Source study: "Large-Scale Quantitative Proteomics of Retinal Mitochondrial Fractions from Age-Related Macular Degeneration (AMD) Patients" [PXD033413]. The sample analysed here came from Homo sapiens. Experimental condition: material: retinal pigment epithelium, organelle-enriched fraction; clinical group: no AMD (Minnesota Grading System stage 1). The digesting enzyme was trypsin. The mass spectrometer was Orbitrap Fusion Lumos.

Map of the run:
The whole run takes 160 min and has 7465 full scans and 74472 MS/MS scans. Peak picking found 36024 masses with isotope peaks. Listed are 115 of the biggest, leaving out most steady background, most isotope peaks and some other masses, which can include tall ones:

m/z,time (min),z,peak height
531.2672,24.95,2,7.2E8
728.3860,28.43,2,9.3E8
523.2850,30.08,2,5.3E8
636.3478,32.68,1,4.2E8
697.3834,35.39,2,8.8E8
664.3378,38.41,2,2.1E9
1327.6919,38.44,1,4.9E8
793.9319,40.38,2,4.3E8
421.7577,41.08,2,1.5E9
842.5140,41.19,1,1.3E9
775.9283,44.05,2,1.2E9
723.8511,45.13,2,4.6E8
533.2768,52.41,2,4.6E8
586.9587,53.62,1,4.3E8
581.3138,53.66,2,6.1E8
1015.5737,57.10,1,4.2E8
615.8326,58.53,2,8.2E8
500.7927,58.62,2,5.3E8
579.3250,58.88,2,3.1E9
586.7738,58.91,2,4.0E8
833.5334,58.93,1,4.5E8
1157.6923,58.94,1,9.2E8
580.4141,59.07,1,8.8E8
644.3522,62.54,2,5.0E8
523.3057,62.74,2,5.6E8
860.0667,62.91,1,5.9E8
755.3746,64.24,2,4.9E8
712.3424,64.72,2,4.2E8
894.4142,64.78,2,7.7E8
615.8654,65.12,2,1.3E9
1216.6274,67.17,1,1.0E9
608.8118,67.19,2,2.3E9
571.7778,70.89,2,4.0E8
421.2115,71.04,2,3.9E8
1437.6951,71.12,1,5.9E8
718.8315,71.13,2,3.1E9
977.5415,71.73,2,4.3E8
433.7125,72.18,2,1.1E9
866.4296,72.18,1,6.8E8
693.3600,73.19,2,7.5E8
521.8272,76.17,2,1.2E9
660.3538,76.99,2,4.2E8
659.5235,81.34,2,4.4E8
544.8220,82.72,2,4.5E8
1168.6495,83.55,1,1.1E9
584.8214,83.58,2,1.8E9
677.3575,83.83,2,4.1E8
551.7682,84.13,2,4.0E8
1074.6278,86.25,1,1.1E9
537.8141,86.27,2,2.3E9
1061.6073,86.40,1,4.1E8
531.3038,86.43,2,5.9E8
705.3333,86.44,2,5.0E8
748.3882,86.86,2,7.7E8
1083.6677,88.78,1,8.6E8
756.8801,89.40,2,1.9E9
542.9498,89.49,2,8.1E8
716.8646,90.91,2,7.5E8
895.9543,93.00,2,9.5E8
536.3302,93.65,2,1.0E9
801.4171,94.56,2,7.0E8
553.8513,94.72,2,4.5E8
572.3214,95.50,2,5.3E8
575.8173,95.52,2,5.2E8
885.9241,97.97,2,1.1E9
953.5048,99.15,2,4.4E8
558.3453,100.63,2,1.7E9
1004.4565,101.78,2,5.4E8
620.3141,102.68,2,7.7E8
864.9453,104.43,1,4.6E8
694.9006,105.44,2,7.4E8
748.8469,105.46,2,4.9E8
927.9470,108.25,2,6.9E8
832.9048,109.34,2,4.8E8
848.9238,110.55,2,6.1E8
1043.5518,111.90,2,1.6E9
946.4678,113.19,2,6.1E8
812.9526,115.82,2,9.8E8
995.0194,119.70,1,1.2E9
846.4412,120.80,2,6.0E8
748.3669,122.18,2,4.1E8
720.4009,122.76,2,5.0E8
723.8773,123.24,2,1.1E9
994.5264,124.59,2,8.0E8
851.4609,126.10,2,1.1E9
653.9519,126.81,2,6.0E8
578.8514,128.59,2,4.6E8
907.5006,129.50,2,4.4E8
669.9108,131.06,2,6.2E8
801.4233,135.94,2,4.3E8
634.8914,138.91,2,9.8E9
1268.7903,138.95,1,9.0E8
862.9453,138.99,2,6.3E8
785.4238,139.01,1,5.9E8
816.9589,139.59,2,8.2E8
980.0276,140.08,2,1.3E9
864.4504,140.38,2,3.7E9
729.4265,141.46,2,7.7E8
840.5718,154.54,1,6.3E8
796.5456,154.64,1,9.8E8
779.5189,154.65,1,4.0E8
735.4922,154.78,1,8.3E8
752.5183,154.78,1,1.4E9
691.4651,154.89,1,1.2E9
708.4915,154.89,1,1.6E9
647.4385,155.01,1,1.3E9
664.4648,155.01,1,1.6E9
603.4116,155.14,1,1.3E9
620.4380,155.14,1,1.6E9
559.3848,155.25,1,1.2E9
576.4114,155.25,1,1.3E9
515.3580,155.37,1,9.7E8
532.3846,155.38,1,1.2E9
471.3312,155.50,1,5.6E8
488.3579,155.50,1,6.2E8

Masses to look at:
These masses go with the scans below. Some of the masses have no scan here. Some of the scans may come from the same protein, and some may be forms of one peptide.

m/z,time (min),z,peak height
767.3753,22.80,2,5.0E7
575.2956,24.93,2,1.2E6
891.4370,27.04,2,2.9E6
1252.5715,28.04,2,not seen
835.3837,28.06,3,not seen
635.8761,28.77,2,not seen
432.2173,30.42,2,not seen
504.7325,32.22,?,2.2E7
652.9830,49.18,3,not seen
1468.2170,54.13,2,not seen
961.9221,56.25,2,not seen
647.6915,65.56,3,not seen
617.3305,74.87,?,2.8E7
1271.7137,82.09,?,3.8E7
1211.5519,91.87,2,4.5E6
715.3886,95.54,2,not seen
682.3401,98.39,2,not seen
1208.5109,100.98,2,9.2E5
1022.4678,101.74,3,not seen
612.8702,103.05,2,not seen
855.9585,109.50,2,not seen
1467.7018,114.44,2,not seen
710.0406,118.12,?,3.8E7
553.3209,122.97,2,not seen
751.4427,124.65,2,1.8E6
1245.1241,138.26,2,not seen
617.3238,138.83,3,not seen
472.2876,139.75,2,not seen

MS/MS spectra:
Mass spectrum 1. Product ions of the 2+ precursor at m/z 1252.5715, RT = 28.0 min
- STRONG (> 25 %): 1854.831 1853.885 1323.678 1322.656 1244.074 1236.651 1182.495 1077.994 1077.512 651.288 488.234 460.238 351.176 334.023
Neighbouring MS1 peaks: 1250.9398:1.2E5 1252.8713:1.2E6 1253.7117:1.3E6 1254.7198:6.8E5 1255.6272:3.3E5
Hits:
#1 AAAHHYGAQC[Carbamidomethyl]DKPNKEFMLC[Carbamidomethyl]R - possible, 60%
#2 another sequence or form - possible, 40%
From: NADH dehydrogenase [ubiquinone] 1 alpha subcomplex subunit 8 (NDUFA8, P51970), if the peptide is right
Fragment annotation: 351.176 -> b4 | 460.238 -> a5 | 488.234 -> b5 | 651.288 -> b6 | 1182.495 -> b11 | 1244.074 -> prec-NH3 2+ | 1322.656 -> y10

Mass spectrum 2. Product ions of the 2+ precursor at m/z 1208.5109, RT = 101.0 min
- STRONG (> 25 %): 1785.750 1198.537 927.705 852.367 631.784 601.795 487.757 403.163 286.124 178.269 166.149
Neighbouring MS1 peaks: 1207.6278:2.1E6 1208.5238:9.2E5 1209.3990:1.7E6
Hits:
#1 EC[Carbamidomethyl]LPMPSMNSAAQFC[Carbamidomethyl]NIC[Carbamidomethyl]SAK - possible, 60%
#2 another sequence or form - possible, 40%
From: Vacuolar protein sorting-associated protein 41 homolog (VPS41, P49754), if the peptide is right
Fragment annotation: 403.163 -> b3 | 852.367 -> y7 | 1198.537 -> y10 | 1785.750 -> y16

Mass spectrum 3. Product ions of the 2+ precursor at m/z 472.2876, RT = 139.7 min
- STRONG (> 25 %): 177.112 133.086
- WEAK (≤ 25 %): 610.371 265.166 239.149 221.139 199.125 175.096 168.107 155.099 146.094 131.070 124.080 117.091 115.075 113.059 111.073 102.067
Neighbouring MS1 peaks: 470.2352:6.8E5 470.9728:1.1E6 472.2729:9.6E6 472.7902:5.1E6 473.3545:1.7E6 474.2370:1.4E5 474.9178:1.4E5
Hits:
#1 KAREIQAK - possible, 55%
#2 another sequence or form - possible, 45%
From: Transcriptional enhancer factor TEF-3 (TEAD4, Q15561), if the peptide is right
Fragment annotation: no assignments

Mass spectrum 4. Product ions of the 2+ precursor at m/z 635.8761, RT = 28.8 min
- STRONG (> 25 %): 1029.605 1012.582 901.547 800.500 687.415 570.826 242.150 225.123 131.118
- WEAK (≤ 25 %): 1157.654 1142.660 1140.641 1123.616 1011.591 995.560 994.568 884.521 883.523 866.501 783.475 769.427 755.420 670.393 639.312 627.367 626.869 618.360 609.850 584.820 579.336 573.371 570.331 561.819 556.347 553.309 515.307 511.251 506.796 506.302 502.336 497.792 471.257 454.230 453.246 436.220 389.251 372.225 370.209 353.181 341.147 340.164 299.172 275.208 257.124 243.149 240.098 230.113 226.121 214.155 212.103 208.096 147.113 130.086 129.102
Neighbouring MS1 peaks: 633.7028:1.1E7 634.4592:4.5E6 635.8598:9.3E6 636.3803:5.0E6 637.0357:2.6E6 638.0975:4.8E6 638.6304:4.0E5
Hits:
#1 LQQTLNALNKK - confident, 99%
From: Ras GTPase-activating-like protein IQGAP2 (IQGAP2, Q13576)
Fragment annotation: 129.102 -> y1-H2O | 130.086 -> y1-NH3 | 147.113 -> y1 | 212.103 -> int. QT-H2O | 214.155 -> a2 | 225.123 -> b2-NH3 | 230.113 -> int. QT | 242.150 -> b2 | 257.124 -> int. QQ | 275.208 -> y2 | 299.172 -> int. LNA | 353.181 -> b3-NH3 | 370.209 -> b3 | 372.225 -> y3-NH3 | 389.251 -> y3 | 453.246 -> b4-H2O | 454.230 -> b4-NH3 | 471.257 -> b4 | 502.336 -> y4 | 506.302 -> y9-H2O 2+ | 506.796 -> y9-NH3 2+ | 515.307 -> y9 2+ | 556.347 -> y5-NH3 | 570.331 -> y10-H2O 2+ | 570.826 -> y10-NH3 2+ | 573.371 -> y5 | 579.336 -> y10 2+ | 626.869 -> prec-H2O 2+ | 627.367 -> prec-NH3 2+ | 670.393 -> y6-NH3 | 687.415 -> y6 | 769.427 -> b7 | 783.475 -> y7-NH3 | 800.500 -> y7 | 884.521 -> y8-NH3 | 901.547 -> y8 | 1011.591 -> y9-H2O | 1012.582 -> y9-NH3 | 1029.605 -> y9 | 1140.641 -> y10-NH3 | 1157.654 -> y10

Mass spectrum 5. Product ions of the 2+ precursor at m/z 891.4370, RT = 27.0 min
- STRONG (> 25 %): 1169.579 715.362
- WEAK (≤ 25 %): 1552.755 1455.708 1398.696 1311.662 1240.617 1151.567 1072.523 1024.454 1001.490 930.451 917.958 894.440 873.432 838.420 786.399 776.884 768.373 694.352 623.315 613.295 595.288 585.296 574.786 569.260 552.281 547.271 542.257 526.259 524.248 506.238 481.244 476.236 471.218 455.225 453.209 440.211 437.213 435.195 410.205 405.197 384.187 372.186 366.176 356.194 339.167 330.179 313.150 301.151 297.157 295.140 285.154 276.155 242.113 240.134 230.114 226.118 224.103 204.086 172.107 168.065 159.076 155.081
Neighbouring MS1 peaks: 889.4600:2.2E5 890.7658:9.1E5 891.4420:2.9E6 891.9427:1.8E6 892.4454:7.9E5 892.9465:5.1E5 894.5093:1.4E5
Hits:
#1 SAAPGSAAPAAGSAPAAAEEK - confident, 99%
From: Large ribosomal subunit protein P2 (RPLP2, P05387)
Fragment annotation: 155.081 -> int. PG | 159.076 -> b2 | 224.103 -> int. PGS-H2O | 226.118 -> int. APG | 230.114 -> b3 | 240.134 -> int. AAP | 242.113 -> int. PGS | 276.155 -> y2 | 297.157 -> int. AAPG | 313.150 -> int. APGS | 356.194 -> a5 | 366.176 -> b5-H2O | 384.187 -> b5 | 405.197 -> y3 | 440.211 -> int. PAAAE | 453.209 -> b6-H2O | 455.225 -> int. PAAGSA | 471.218 -> b6 | 476.236 -> y4 | 481.244 -> int. PGSAAP | 524.248 -> b7-H2O | 542.257 -> b7 | 547.271 -> y5 | 569.260 -> int. PAAAEE | 585.296 -> y13 2+ | 595.288 -> b8-H2O | 613.295 -> b8 | 715.362 -> y7 | 768.373 -> y18-NH3 2+ | 776.884 -> y18 2+ | 786.399 -> y8 | 873.432 -> y9 | 930.451 -> y10 | 1001.490 -> y11 | 1072.523 -> y12 | 1151.567 -> y13-H2O | 1169.579 -> y13 | 1240.617 -> y14 | 1311.662 -> y15 | 1398.696 -> y16 | 1455.708 -> y17 | 1552.755 -> y18

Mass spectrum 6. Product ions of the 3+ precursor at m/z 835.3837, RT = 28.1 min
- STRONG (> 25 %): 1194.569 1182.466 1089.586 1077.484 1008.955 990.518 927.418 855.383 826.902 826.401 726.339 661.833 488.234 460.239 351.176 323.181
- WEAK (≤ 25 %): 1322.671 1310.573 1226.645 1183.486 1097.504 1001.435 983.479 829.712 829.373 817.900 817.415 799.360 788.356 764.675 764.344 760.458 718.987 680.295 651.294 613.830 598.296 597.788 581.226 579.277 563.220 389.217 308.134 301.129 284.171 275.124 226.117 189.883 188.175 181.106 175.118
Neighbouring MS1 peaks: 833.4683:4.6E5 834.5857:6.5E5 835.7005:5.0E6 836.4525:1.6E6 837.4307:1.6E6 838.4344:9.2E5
Hits:
#1 AAAHHYGAQC[Carbamidomethyl]DKPNKEFMLC[Carbamidomethyl]R - confident, 99%
From: NADH dehydrogenase [ubiquinone] 1 alpha subcomplex subunit 8 (NDUFA8, P51970)
Fragment annotation: 175.118 -> y1 | 275.124 -> int. HH | 301.129 -> int. HY | 323.181 -> a4 | 351.176 -> b4 | 460.239 -> a5 | 488.234 -> b5 | 579.277 -> y4 | 597.788 -> y9 2+ | 651.294 -> b6 | 661.833 -> y10 2+ | 726.339 -> y5 | 764.344 -> y18 3+ | 764.675 -> y18 3+ M+1 | 799.360 -> y12 2+ | 829.373 -> prec-H2O 3+ | 829.712 -> prec-NH3 3+ | 855.383 -> y6 | 927.418 -> y15 2+ | 983.479 -> y7 | 1008.955 -> y16 2+ | 1077.484 -> y17 2+ | 1097.504 -> y8 | 1182.466 -> b11 | 1194.569 -> y9 | 1310.573 -> b12 | 1322.671 -> y10

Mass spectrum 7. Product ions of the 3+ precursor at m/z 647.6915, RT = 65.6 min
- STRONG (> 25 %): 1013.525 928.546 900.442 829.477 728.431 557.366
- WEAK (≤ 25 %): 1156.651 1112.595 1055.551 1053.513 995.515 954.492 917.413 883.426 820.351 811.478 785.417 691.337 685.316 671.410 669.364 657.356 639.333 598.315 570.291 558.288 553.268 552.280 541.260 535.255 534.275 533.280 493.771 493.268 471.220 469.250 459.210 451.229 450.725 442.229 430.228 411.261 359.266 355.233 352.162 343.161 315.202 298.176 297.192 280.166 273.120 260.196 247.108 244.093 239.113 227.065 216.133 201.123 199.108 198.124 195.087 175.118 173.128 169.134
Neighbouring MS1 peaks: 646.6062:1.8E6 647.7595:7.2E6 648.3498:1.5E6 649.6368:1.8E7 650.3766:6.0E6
Hits:
#1 SKVDQVQDIVTGNPTVIK - confident, 99%
From: Ras GTPase-activating-like protein IQGAP2 (IQGAP2, Q13576)
Fragment annotation: 173.128 -> int. VT-CO | 198.124 -> b2-H2O | 199.108 -> b2-NH3 | 201.123 -> int. VT | 216.133 -> b2 | 244.093 -> int. DQ | 260.196 -> y2 | 273.120 -> int. TGN | 297.192 -> b3-H2O | 298.176 -> b3-NH3 | 315.202 -> b3 | 343.161 -> int. VDQ | 359.266 -> y3 | 411.261 -> int. PTVI | 430.228 -> b4 | 442.229 -> int. VDQV | 450.725 -> b8 2+ | 471.220 -> int. DQVQ | 541.260 -> b5-NH3 | 557.366 -> y5 | 558.288 -> b5 | 598.315 -> b11-H2O 2+ | 657.356 -> b6 | 671.410 -> y6 | 728.431 -> y7 | 785.417 -> b7 | 829.477 -> y8 | 900.442 -> b8 | 928.546 -> y9 | 995.515 -> b9-H2O | 1013.525 -> b9 | 1112.595 -> b10 | 1156.651 -> y11

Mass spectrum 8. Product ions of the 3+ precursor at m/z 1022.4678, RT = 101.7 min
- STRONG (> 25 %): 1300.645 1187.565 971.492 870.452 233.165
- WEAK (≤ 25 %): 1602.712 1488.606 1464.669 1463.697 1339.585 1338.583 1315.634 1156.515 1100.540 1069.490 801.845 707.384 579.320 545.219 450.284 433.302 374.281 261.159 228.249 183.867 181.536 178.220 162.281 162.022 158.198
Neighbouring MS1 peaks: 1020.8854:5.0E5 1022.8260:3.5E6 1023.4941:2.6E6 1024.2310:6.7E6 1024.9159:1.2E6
Hits:
#1 LFEGENEHLSSMNNYLSETYQEFRK - confident, 99%
From: Ras GTPase-activating-like protein IQGAP2 (IQGAP2, Q13576)
Fragment annotation: 233.165 -> a2 | 261.159 -> b2 | 450.284 -> y3 | 579.320 -> y4 | 707.384 -> y5 | 801.845 -> b14 2+ | 870.452 -> y6 | 971.492 -> y7 | 1069.490 -> b9 | 1100.540 -> y8 | 1156.515 -> b10 | 1187.565 -> y9 | 1300.645 -> y10 | 1338.583 -> y22 2+ | 1463.697 -> y11 | 1602.712 -> b14

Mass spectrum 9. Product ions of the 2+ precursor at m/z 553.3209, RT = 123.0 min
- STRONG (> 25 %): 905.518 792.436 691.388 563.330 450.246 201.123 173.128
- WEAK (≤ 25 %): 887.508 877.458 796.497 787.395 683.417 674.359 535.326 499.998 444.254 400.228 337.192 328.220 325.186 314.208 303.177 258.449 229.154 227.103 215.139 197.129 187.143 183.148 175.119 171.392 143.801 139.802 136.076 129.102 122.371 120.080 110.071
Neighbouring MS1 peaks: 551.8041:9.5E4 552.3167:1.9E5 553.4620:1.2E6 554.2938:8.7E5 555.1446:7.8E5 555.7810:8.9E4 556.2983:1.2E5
Hits:
#1 SILTQIFGAR - confident, 99%
From: Kinase D-interacting substrate of 220 kDa (KIDINS220, Q9ULH0)
Fragment annotation: 120.080 -> F immonium | 173.128 -> a2 | 175.119 -> y1 | 187.143 -> int. LT-CO | 197.129 -> int. LT-H2O | 201.123 -> b2 | 215.139 -> int. LT | 303.177 -> y3 | 314.208 -> b3 | 444.254 -> y8-H2O 2+ | 450.246 -> y4 | 563.330 -> y5 | 674.359 -> y6-NH3 | 691.388 -> y6 | 792.436 -> y7 | 887.508 -> y8-H2O | 905.518 -> y8

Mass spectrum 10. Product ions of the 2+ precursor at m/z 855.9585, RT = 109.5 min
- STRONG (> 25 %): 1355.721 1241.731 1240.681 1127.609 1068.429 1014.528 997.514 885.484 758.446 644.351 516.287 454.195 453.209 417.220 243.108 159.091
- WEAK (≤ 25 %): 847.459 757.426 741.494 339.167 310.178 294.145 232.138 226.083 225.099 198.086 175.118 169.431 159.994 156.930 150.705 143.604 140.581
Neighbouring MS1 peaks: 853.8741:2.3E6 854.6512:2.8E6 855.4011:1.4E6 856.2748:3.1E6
Hits:
#1 QNLDLLEQLQVANGR - confident, 99%
From: TBC1 domain family member 1 (TBC1D1, Q86TI0)
Fragment annotation: 175.118 -> y1 | 225.099 -> b2-H2O | 226.083 -> b2-NH3 | 232.138 -> y2 | 243.108 -> b2 | 339.167 -> b3-NH3 | 417.220 -> y4 | 453.209 -> b4-H2O | 454.195 -> b4-NH3 | 516.287 -> y5 | 644.351 -> y6 | 757.426 -> y7 | 885.484 -> y8 | 997.514 -> y9-NH3 | 1014.528 -> y9 | 1127.609 -> y10 | 1240.681 -> y11 | 1355.721 -> y12

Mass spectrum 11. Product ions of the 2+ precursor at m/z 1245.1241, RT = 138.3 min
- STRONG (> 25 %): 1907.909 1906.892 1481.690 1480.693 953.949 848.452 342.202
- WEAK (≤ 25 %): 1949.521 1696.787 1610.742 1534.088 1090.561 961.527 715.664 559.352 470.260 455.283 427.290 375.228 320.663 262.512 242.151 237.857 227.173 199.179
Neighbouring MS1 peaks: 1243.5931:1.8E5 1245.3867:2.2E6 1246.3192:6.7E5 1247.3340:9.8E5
Hits:
#1 LDIIQPLSETC[Carbamidomethyl]EEISSDALTVR - probable, 90%
From: Vacuolar protein sorting-associated protein 41 homolog (VPS41, P49754)
Fragment annotation: 199.179 -> int. II-CO | 227.173 -> int. II | 242.151 -> int. IQ | 342.202 -> b3 | 375.228 -> y3 | 427.290 -> a4 | 455.283 -> b4 | 470.260 -> int. DIIQ | 559.352 -> y5 | 848.452 -> y8 | 953.949 -> y17 2+ | 961.527 -> y9 | 1090.561 -> y10 | 1480.693 -> y13 | 1481.690 -> y13 M+1 | 1696.787 -> y15 | 1906.892 -> y17 | 1907.909 -> y17 M+1

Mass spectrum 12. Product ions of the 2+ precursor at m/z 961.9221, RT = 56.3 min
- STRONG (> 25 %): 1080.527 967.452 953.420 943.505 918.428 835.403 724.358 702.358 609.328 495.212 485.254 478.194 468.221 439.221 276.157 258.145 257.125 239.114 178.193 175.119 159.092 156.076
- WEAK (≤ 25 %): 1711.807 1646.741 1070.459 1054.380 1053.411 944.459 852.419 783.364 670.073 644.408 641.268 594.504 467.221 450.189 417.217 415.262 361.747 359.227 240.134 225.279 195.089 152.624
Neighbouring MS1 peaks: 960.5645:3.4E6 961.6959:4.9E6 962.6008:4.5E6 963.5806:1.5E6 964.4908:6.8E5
Hits: unidentified

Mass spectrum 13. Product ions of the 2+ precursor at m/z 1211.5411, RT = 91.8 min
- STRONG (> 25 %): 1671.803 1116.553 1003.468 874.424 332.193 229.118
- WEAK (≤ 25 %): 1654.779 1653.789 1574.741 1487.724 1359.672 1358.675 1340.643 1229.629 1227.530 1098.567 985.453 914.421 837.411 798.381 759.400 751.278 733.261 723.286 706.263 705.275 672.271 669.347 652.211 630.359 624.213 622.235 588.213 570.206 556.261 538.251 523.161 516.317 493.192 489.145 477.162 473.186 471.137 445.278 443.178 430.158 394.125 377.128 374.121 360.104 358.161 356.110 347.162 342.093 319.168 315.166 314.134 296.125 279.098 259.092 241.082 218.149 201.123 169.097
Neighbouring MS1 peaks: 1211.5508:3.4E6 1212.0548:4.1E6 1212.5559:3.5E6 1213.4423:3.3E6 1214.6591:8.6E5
Hits:
#1 VEEDDYPSEELLEDENAINAK - confident, 99%
From: Transport and Golgi organization protein 1 homolog (MIA3, Q5JRA6)
Fragment annotation: 201.123 -> a2 | 218.149 -> y2 | 229.118 -> b2 | 241.082 -> int. EE-H2O | 259.092 -> int. EE | 279.098 -> int. DY | 296.125 -> int. PSE-H2O | 314.134 -> int. PSE | 315.166 -> y3-NH3 | 332.193 -> y3 | 342.093 -> int. EDD-H2O | 356.110 -> int. EED-H2O | 358.161 -> b3 | 360.104 -> int. EDD | 374.121 -> int. EED | 394.125 -> int. DDY | 430.158 -> int. DENA | 443.178 -> int. PSEE | 445.278 -> y4 | 473.186 -> b4 | 489.145 -> int. EEDD | 516.317 -> y5 | 556.261 -> int. PSEEL | 570.206 -> b5-H2O | 588.213 -> b5 | 630.359 -> y6 | 669.347 -> int. PSEELL | 723.286 -> a6 | 733.261 -> b6-H2O | 751.278 -> b6 | 759.400 -> y7 | 874.424 -> y8 | 985.453 -> y9-H2O | 1003.468 -> y9 | 1116.553 -> y10 | 1229.629 -> y11 | 1358.675 -> y12 | 1359.672 -> y12 M+1 | 1487.724 -> y13 | 1574.741 -> y14 | 1653.789 -> y15-H2O | 1654.779 -> y15-NH3 | 1671.803 -> y15

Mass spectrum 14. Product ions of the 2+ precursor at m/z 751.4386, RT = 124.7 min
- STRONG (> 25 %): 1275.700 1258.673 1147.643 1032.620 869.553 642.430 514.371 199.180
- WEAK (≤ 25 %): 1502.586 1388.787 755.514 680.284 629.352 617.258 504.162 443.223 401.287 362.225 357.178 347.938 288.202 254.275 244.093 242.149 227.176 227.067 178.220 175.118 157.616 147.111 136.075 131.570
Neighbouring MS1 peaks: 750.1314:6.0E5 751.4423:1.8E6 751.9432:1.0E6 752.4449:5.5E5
Hits:
#1 ILQDYNLQILLR - confident, 99%
From: Vacuolar protein sorting-associated protein 41 homolog (VPS41, P49754)
Fragment annotation: 136.075 -> Y immonium | 175.118 -> y1 | 199.180 -> a2 | 227.176 -> b2 | 242.149 -> int. LQ | 244.093 -> int. QD | 288.202 -> y2 | 357.178 -> int. LQD | 401.287 -> y3 | 514.371 -> y4 | 629.352 -> y10-H2O 2+ | 642.430 -> y5 | 755.514 -> y6 | 869.553 -> y7 | 1032.620 -> y8 | 1147.643 -> y9 | 1258.673 -> y10-NH3 | 1275.700 -> y10 | 1388.787 -> y11

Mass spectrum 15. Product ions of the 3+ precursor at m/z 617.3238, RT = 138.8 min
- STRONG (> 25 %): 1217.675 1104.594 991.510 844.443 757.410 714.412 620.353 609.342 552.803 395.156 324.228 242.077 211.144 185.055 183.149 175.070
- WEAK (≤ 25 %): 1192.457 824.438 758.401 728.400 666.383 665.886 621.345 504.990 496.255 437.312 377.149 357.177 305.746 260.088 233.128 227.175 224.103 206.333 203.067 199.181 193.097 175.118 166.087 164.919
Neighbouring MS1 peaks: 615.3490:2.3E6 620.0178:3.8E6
Hits:
#1 DSGYPLIIFSHGLGAFR - confident, 99%
From: Platelet-activating factor acetylhydrolase 2, cytoplasmic (PAFAH2, Q99487)
Fragment annotation: 175.070 -> a2 | 175.118 -> y1 | 183.149 -> int. PL-CO | 185.055 -> b2-H2O | 199.181 -> int. LI-CO | 203.067 -> b2 | 211.144 -> int. PL | 227.175 -> int. LI | 242.077 -> b3-H2O | 260.088 -> b3 | 324.228 -> int. PLI | 437.312 -> int. PLII | 496.255 -> y9 2+ | 552.803 -> y10 2+ | 609.342 -> y11 2+ | 620.353 -> y6 | 665.886 -> y12 2+ | 666.383 -> y12 2+ M+1 | 714.412 -> y13 2+ | 757.410 -> y7 | 844.443 -> y8 | 991.510 -> y9 | 1104.594 -> y10 | 1217.675 -> y11

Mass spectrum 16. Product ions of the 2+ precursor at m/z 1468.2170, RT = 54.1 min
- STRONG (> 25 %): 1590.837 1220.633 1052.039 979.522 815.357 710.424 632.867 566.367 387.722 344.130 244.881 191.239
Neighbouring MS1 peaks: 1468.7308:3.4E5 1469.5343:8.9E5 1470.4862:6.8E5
Hits:
#1 AESSSGGGTVPSSAGILEQGPSPGDGSPPKPK - possible, 60%
#2 another sequence or form - possible, 40%
From: Rho GTPase-activating protein 17 (ARHGAP17, Q68EM7), if the peptide is right
Fragment annotation: 566.367 -> y5 | 710.424 -> y7 | 815.357 -> b10-H2O | 979.522 -> y10 | 1052.039 -> y22 2+ | 1220.633 -> y13 | 1590.837 -> y16

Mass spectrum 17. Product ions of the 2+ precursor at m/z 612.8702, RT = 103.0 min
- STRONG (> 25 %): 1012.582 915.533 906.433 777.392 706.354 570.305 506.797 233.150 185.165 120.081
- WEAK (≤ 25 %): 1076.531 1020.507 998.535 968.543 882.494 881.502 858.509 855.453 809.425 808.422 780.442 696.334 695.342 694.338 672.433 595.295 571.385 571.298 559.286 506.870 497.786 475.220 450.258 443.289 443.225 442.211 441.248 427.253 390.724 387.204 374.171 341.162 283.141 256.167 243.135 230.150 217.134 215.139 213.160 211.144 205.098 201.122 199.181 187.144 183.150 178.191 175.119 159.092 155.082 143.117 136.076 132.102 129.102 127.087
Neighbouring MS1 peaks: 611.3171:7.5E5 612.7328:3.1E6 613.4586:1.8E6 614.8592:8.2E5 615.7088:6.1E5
Hits: not identified

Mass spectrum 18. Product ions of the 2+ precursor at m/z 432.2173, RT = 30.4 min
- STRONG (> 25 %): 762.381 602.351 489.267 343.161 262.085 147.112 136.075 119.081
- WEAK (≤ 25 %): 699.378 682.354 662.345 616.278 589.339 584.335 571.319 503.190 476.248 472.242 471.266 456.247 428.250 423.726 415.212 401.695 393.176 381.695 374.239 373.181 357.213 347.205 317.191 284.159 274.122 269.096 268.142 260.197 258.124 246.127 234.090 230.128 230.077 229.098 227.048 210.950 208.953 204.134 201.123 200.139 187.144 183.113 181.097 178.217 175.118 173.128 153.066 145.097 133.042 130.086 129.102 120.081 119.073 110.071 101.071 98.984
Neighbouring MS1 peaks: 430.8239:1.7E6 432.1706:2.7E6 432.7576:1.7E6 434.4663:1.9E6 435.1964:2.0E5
Hits:
#1 TC[Carbamidomethyl]LDNLK - confident, 99%
From: Ras GTPase-activating-like protein IQGAP2 (IQGAP2, Q13576)
Fragment annotation: 129.102 -> y1-H2O | 130.086 -> y1-NH3 | 133.042 -> C(cam) immonium | 147.112 -> y1 | 230.077 -> int. DN | 234.090 -> a2 | 246.127 -> int. C[Carbamidomethyl]L-CO | 260.197 -> y2 | 262.085 -> b2 | 274.122 -> int. C[Carbamidomethyl]L | 343.161 -> int. LDN | 357.213 -> y3-NH3 | 373.181 -> y6-NH3 2+ | 374.239 -> y3 | 381.695 -> y6 2+ | 456.247 -> int. LDNL | 472.242 -> y4-NH3 | 489.267 -> y4 | 503.190 -> int. C[Carbamidomethyl]LDN | 584.335 -> y5-H2O | 602.351 -> y5 | 762.381 -> y6

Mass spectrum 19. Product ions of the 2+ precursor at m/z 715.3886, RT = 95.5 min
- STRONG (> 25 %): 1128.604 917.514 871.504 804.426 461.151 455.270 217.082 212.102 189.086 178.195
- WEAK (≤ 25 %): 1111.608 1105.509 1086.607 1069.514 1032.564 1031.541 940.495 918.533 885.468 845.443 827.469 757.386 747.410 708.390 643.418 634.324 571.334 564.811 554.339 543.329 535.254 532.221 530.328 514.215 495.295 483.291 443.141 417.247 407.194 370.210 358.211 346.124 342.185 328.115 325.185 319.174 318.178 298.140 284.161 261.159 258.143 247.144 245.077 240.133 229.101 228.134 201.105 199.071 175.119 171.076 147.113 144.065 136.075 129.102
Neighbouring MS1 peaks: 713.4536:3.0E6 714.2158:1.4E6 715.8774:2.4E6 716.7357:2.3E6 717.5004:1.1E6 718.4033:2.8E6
Hits:
#1 STLPNLGLVQMEK - confident, 99%
From: TBC1 domain family member 1 (TBC1D1, Q86TI0)
Fragment annotation: 129.102 -> y1-H2O | 147.113 -> y1 | 171.076 -> b2-H2O | 189.086 -> b2 | 258.143 -> y2-H2O | 284.161 -> b3-H2O | 325.185 -> int. LPN | 407.194 -> y3 | 495.295 -> int. PNLGL | 535.254 -> y4 | 564.811 -> y10 2+ | 634.324 -> y5 | 747.410 -> y6 | 804.426 -> y7 | 917.514 -> y8 | 1031.541 -> y9 | 1128.604 -> y10

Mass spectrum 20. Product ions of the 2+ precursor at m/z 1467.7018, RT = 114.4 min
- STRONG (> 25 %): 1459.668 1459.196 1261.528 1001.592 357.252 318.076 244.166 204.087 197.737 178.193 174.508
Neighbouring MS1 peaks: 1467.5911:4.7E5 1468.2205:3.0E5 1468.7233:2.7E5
Hits:
#1 QGKPQSATDYSDPDNVDDGLFIVDIPK - possible, 60%
#2 another sequence or form - possible, 40%
From: Transport and Golgi organization protein 1 homolog (MIA3, Q5JRA6), if the peptide is right
Fragment annotation: 244.166 -> y2 | 357.252 -> y3 | 1001.592 -> y9 | 1261.528 -> b12-NH3 | 1459.196 -> prec-NH3 2+

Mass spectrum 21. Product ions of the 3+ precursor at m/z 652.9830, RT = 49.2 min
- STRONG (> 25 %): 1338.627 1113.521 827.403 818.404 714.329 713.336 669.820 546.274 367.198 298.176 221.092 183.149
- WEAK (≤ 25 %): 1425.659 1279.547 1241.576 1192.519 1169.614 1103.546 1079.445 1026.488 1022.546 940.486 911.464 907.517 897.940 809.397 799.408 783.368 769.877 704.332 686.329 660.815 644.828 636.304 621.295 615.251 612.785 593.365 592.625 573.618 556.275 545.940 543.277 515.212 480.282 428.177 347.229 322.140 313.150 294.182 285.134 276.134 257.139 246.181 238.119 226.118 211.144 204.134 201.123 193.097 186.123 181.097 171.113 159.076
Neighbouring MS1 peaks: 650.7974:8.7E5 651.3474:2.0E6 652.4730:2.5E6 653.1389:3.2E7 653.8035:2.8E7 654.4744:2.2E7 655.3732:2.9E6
Hits:
#1 YGTPISPQSDKFC[Carbamidomethyl]ETVK - confident, 99%
From: Lecithin retinol acyltransferase (LRAT, O95237)
Fragment annotation: 159.076 -> int. GT | 183.149 -> int. PI-CO | 193.097 -> a2 | 201.123 -> int. IS | 211.144 -> int. PI | 221.092 -> b2 | 226.118 -> int. PQ | 246.181 -> y2 | 298.176 -> int. PIS | 313.150 -> int. SPQ | 322.140 -> b3 | 347.229 -> y3 | 428.177 -> int. PQSD | 545.940 -> y14 3+ | 546.274 -> y14 3+ M+1 | 556.275 -> int. PQSDK | 612.785 -> y10-NH3 2+ | 621.295 -> y10 2+ | 636.304 -> y5 | 660.815 -> y11-H2O 2+ | 669.820 -> y11 2+ | 704.332 -> y12-H2O 2+ | 713.336 -> y12 2+ | 769.877 -> y13 2+ | 783.368 -> y6 | 809.397 -> y14-H2O 2+ | 818.404 -> y14 2+ | 911.464 -> y7 | 1026.488 -> y8 | 1113.521 -> y9 | 1241.576 -> y10 | 1338.627 -> y11 | 1425.659 -> y12
Further peaks fit a co-eluting peptide: HFDSQVIIYGK/2 at m/z 653.84, with 204.134 -> y2 | 285.134 -> b2 | 367.198 -> y3 | 480.282 -> y4 | 593.365 -> y5 | 615.251 -> b5 | 827.403 -> b7 | 907.517 -> y8 | 940.486 -> b8 | 1022.546 -> y9 | 1103.546 -> b9 | 1169.614 -> y10

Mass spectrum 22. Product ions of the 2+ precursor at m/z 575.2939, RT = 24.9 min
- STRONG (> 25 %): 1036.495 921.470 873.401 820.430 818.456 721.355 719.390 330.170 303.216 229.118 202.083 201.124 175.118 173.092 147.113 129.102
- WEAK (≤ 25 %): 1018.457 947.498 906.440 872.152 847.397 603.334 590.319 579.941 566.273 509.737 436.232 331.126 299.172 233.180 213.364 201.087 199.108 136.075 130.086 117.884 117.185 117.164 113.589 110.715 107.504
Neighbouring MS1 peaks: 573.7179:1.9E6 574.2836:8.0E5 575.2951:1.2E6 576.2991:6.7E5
Hits:
#1 IDTVMEEGKK - confident, 99%
From: Transient receptor potential cation channel subfamily M member 7 (TRPM7, Q96QT4)
Fragment annotation: 129.102 -> y1-H2O | 130.086 -> y1-NH3 | 147.113 -> y1 | 201.124 -> a2 | 229.118 -> b2 | 330.170 -> b3 | 590.319 -> y5 | 721.355 -> y6 | 820.430 -> y7 | 921.470 -> y8 | 1036.495 -> y9

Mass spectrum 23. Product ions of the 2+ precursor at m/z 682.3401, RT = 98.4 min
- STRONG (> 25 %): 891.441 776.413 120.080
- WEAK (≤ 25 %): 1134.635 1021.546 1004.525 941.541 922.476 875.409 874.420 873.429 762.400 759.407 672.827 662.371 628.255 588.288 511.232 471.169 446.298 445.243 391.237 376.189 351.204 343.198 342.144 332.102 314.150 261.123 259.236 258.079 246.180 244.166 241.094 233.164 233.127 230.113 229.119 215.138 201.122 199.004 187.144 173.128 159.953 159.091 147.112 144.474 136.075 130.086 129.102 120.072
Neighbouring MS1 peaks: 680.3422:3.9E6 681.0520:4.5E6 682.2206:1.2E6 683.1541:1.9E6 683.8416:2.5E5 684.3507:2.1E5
Hits:
#1 [Gln->pyro-Glu]-QTFIDNTDSIVK - confident, 99%
From: Ras GTPase-activating-like protein IQGAP2 (IQGAP2, Q13576)
Fragment annotation: 120.080 -> F immonium | 129.102 -> y1-H2O | 130.086 -> y1-NH3 | 147.112 -> y1 | 173.128 -> int. SI-CO | 201.122 -> int. SI | 229.119 -> int. ID | 246.180 -> y2 | 342.144 -> b3-H2O | 376.189 -> int. FID | 446.298 -> y4 | 662.371 -> y6 | 776.413 -> y7 | 873.429 -> y8-H2O | 874.420 -> y8-NH3 | 891.441 -> y8 | 1004.525 -> y9

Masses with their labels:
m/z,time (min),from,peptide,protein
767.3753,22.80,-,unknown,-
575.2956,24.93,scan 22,IDTVMEEGKK,TRPM7
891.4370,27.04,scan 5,SAAPGSAAPAAGSAPAAAEEK,RPLP2
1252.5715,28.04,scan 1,AAAHHYGAQC[Carbamidomethyl]DKPNKEFMLC[Carbamidomethyl]R (uncertain),"NDUFA8, if the peptide is right"
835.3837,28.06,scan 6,AAAHHYGAQC[Carbamidomethyl]DKPNKEFMLC[Carbamidomethyl]R,NDUFA8
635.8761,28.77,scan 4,LQQTLNALNKK,IQGAP2
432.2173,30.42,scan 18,TC[Carbamidomethyl]LDNLK,IQGAP2
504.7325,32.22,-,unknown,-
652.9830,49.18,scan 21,YGTPISPQSDKFC[Carbamidomethyl]ETVK,LRAT
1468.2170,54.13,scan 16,AESSSGGGTVPSSAGILEQGPSPGDGSPPKPK (uncertain),"ARHGAP17, if the peptide is right"
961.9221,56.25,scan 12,unknown,-
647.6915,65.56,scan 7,SKVDQVQDIVTGNPTVIK,IQGAP2
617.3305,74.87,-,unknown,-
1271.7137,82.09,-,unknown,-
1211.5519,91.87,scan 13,VEEDDYPSEELLEDENAINAK,MIA3
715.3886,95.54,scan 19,STLPNLGLVQMEK,TBC1D1
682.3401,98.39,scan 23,[Gln->pyro-Glu]-QTFIDNTDSIVK,IQGAP2
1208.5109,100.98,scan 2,EC[Carbamidomethyl]LPMPSMNSAAQFC[Carbamidomethyl]NIC[Carbamidomethyl]SAK (uncertain),"VPS41, if the peptide is right"
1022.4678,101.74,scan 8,LFEGENEHLSSMNNYLSETYQEFRK,IQGAP2
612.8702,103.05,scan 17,unknown,-
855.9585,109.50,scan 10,QNLDLLEQLQVANGR,TBC1D1
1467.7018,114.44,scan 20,QGKPQSATDYSDPDNVDDGLFIVDIPK (uncertain),"MIA3, if the peptide is right"
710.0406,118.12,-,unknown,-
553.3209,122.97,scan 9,SILTQIFGAR,KIDINS220
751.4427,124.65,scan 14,ILQDYNLQILLR,VPS41
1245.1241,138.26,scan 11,LDIIQPLSETC[Carbamidomethyl]EEISSDALTVR,VPS41
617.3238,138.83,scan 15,DSGYPLIIFSHGLGAFR,PAFAH2
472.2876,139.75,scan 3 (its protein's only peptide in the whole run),KAREIQAK (uncertain),"TEAD4, if the peptide is right (rests on one peptide)"

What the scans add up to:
- Scans 4, 7, 8, 18 and 23: 5 peptides of Ras GTPase-activating-like protein IQGAP2 (IQGAP2, Q13576). These scans cover residues 715-726, 949-966, 1153-1177, 1421-1431 and 1448-1454 of its 1575 residues.
- Scans 10 and 19: 2 peptides of TBC1 domain family member 1 (TBC1D1, Q86TI0). These scans cover residues 1028-1040 and 1093-1107 of its 1168 residues.
- Scans 11 and 14: 2 peptides of Vacuolar protein sorting-associated protein 41 homolog (VPS41, P49754). These scans cover residues 304-325 and 746-757 of its 854 residues. Scan 2 may belong here too.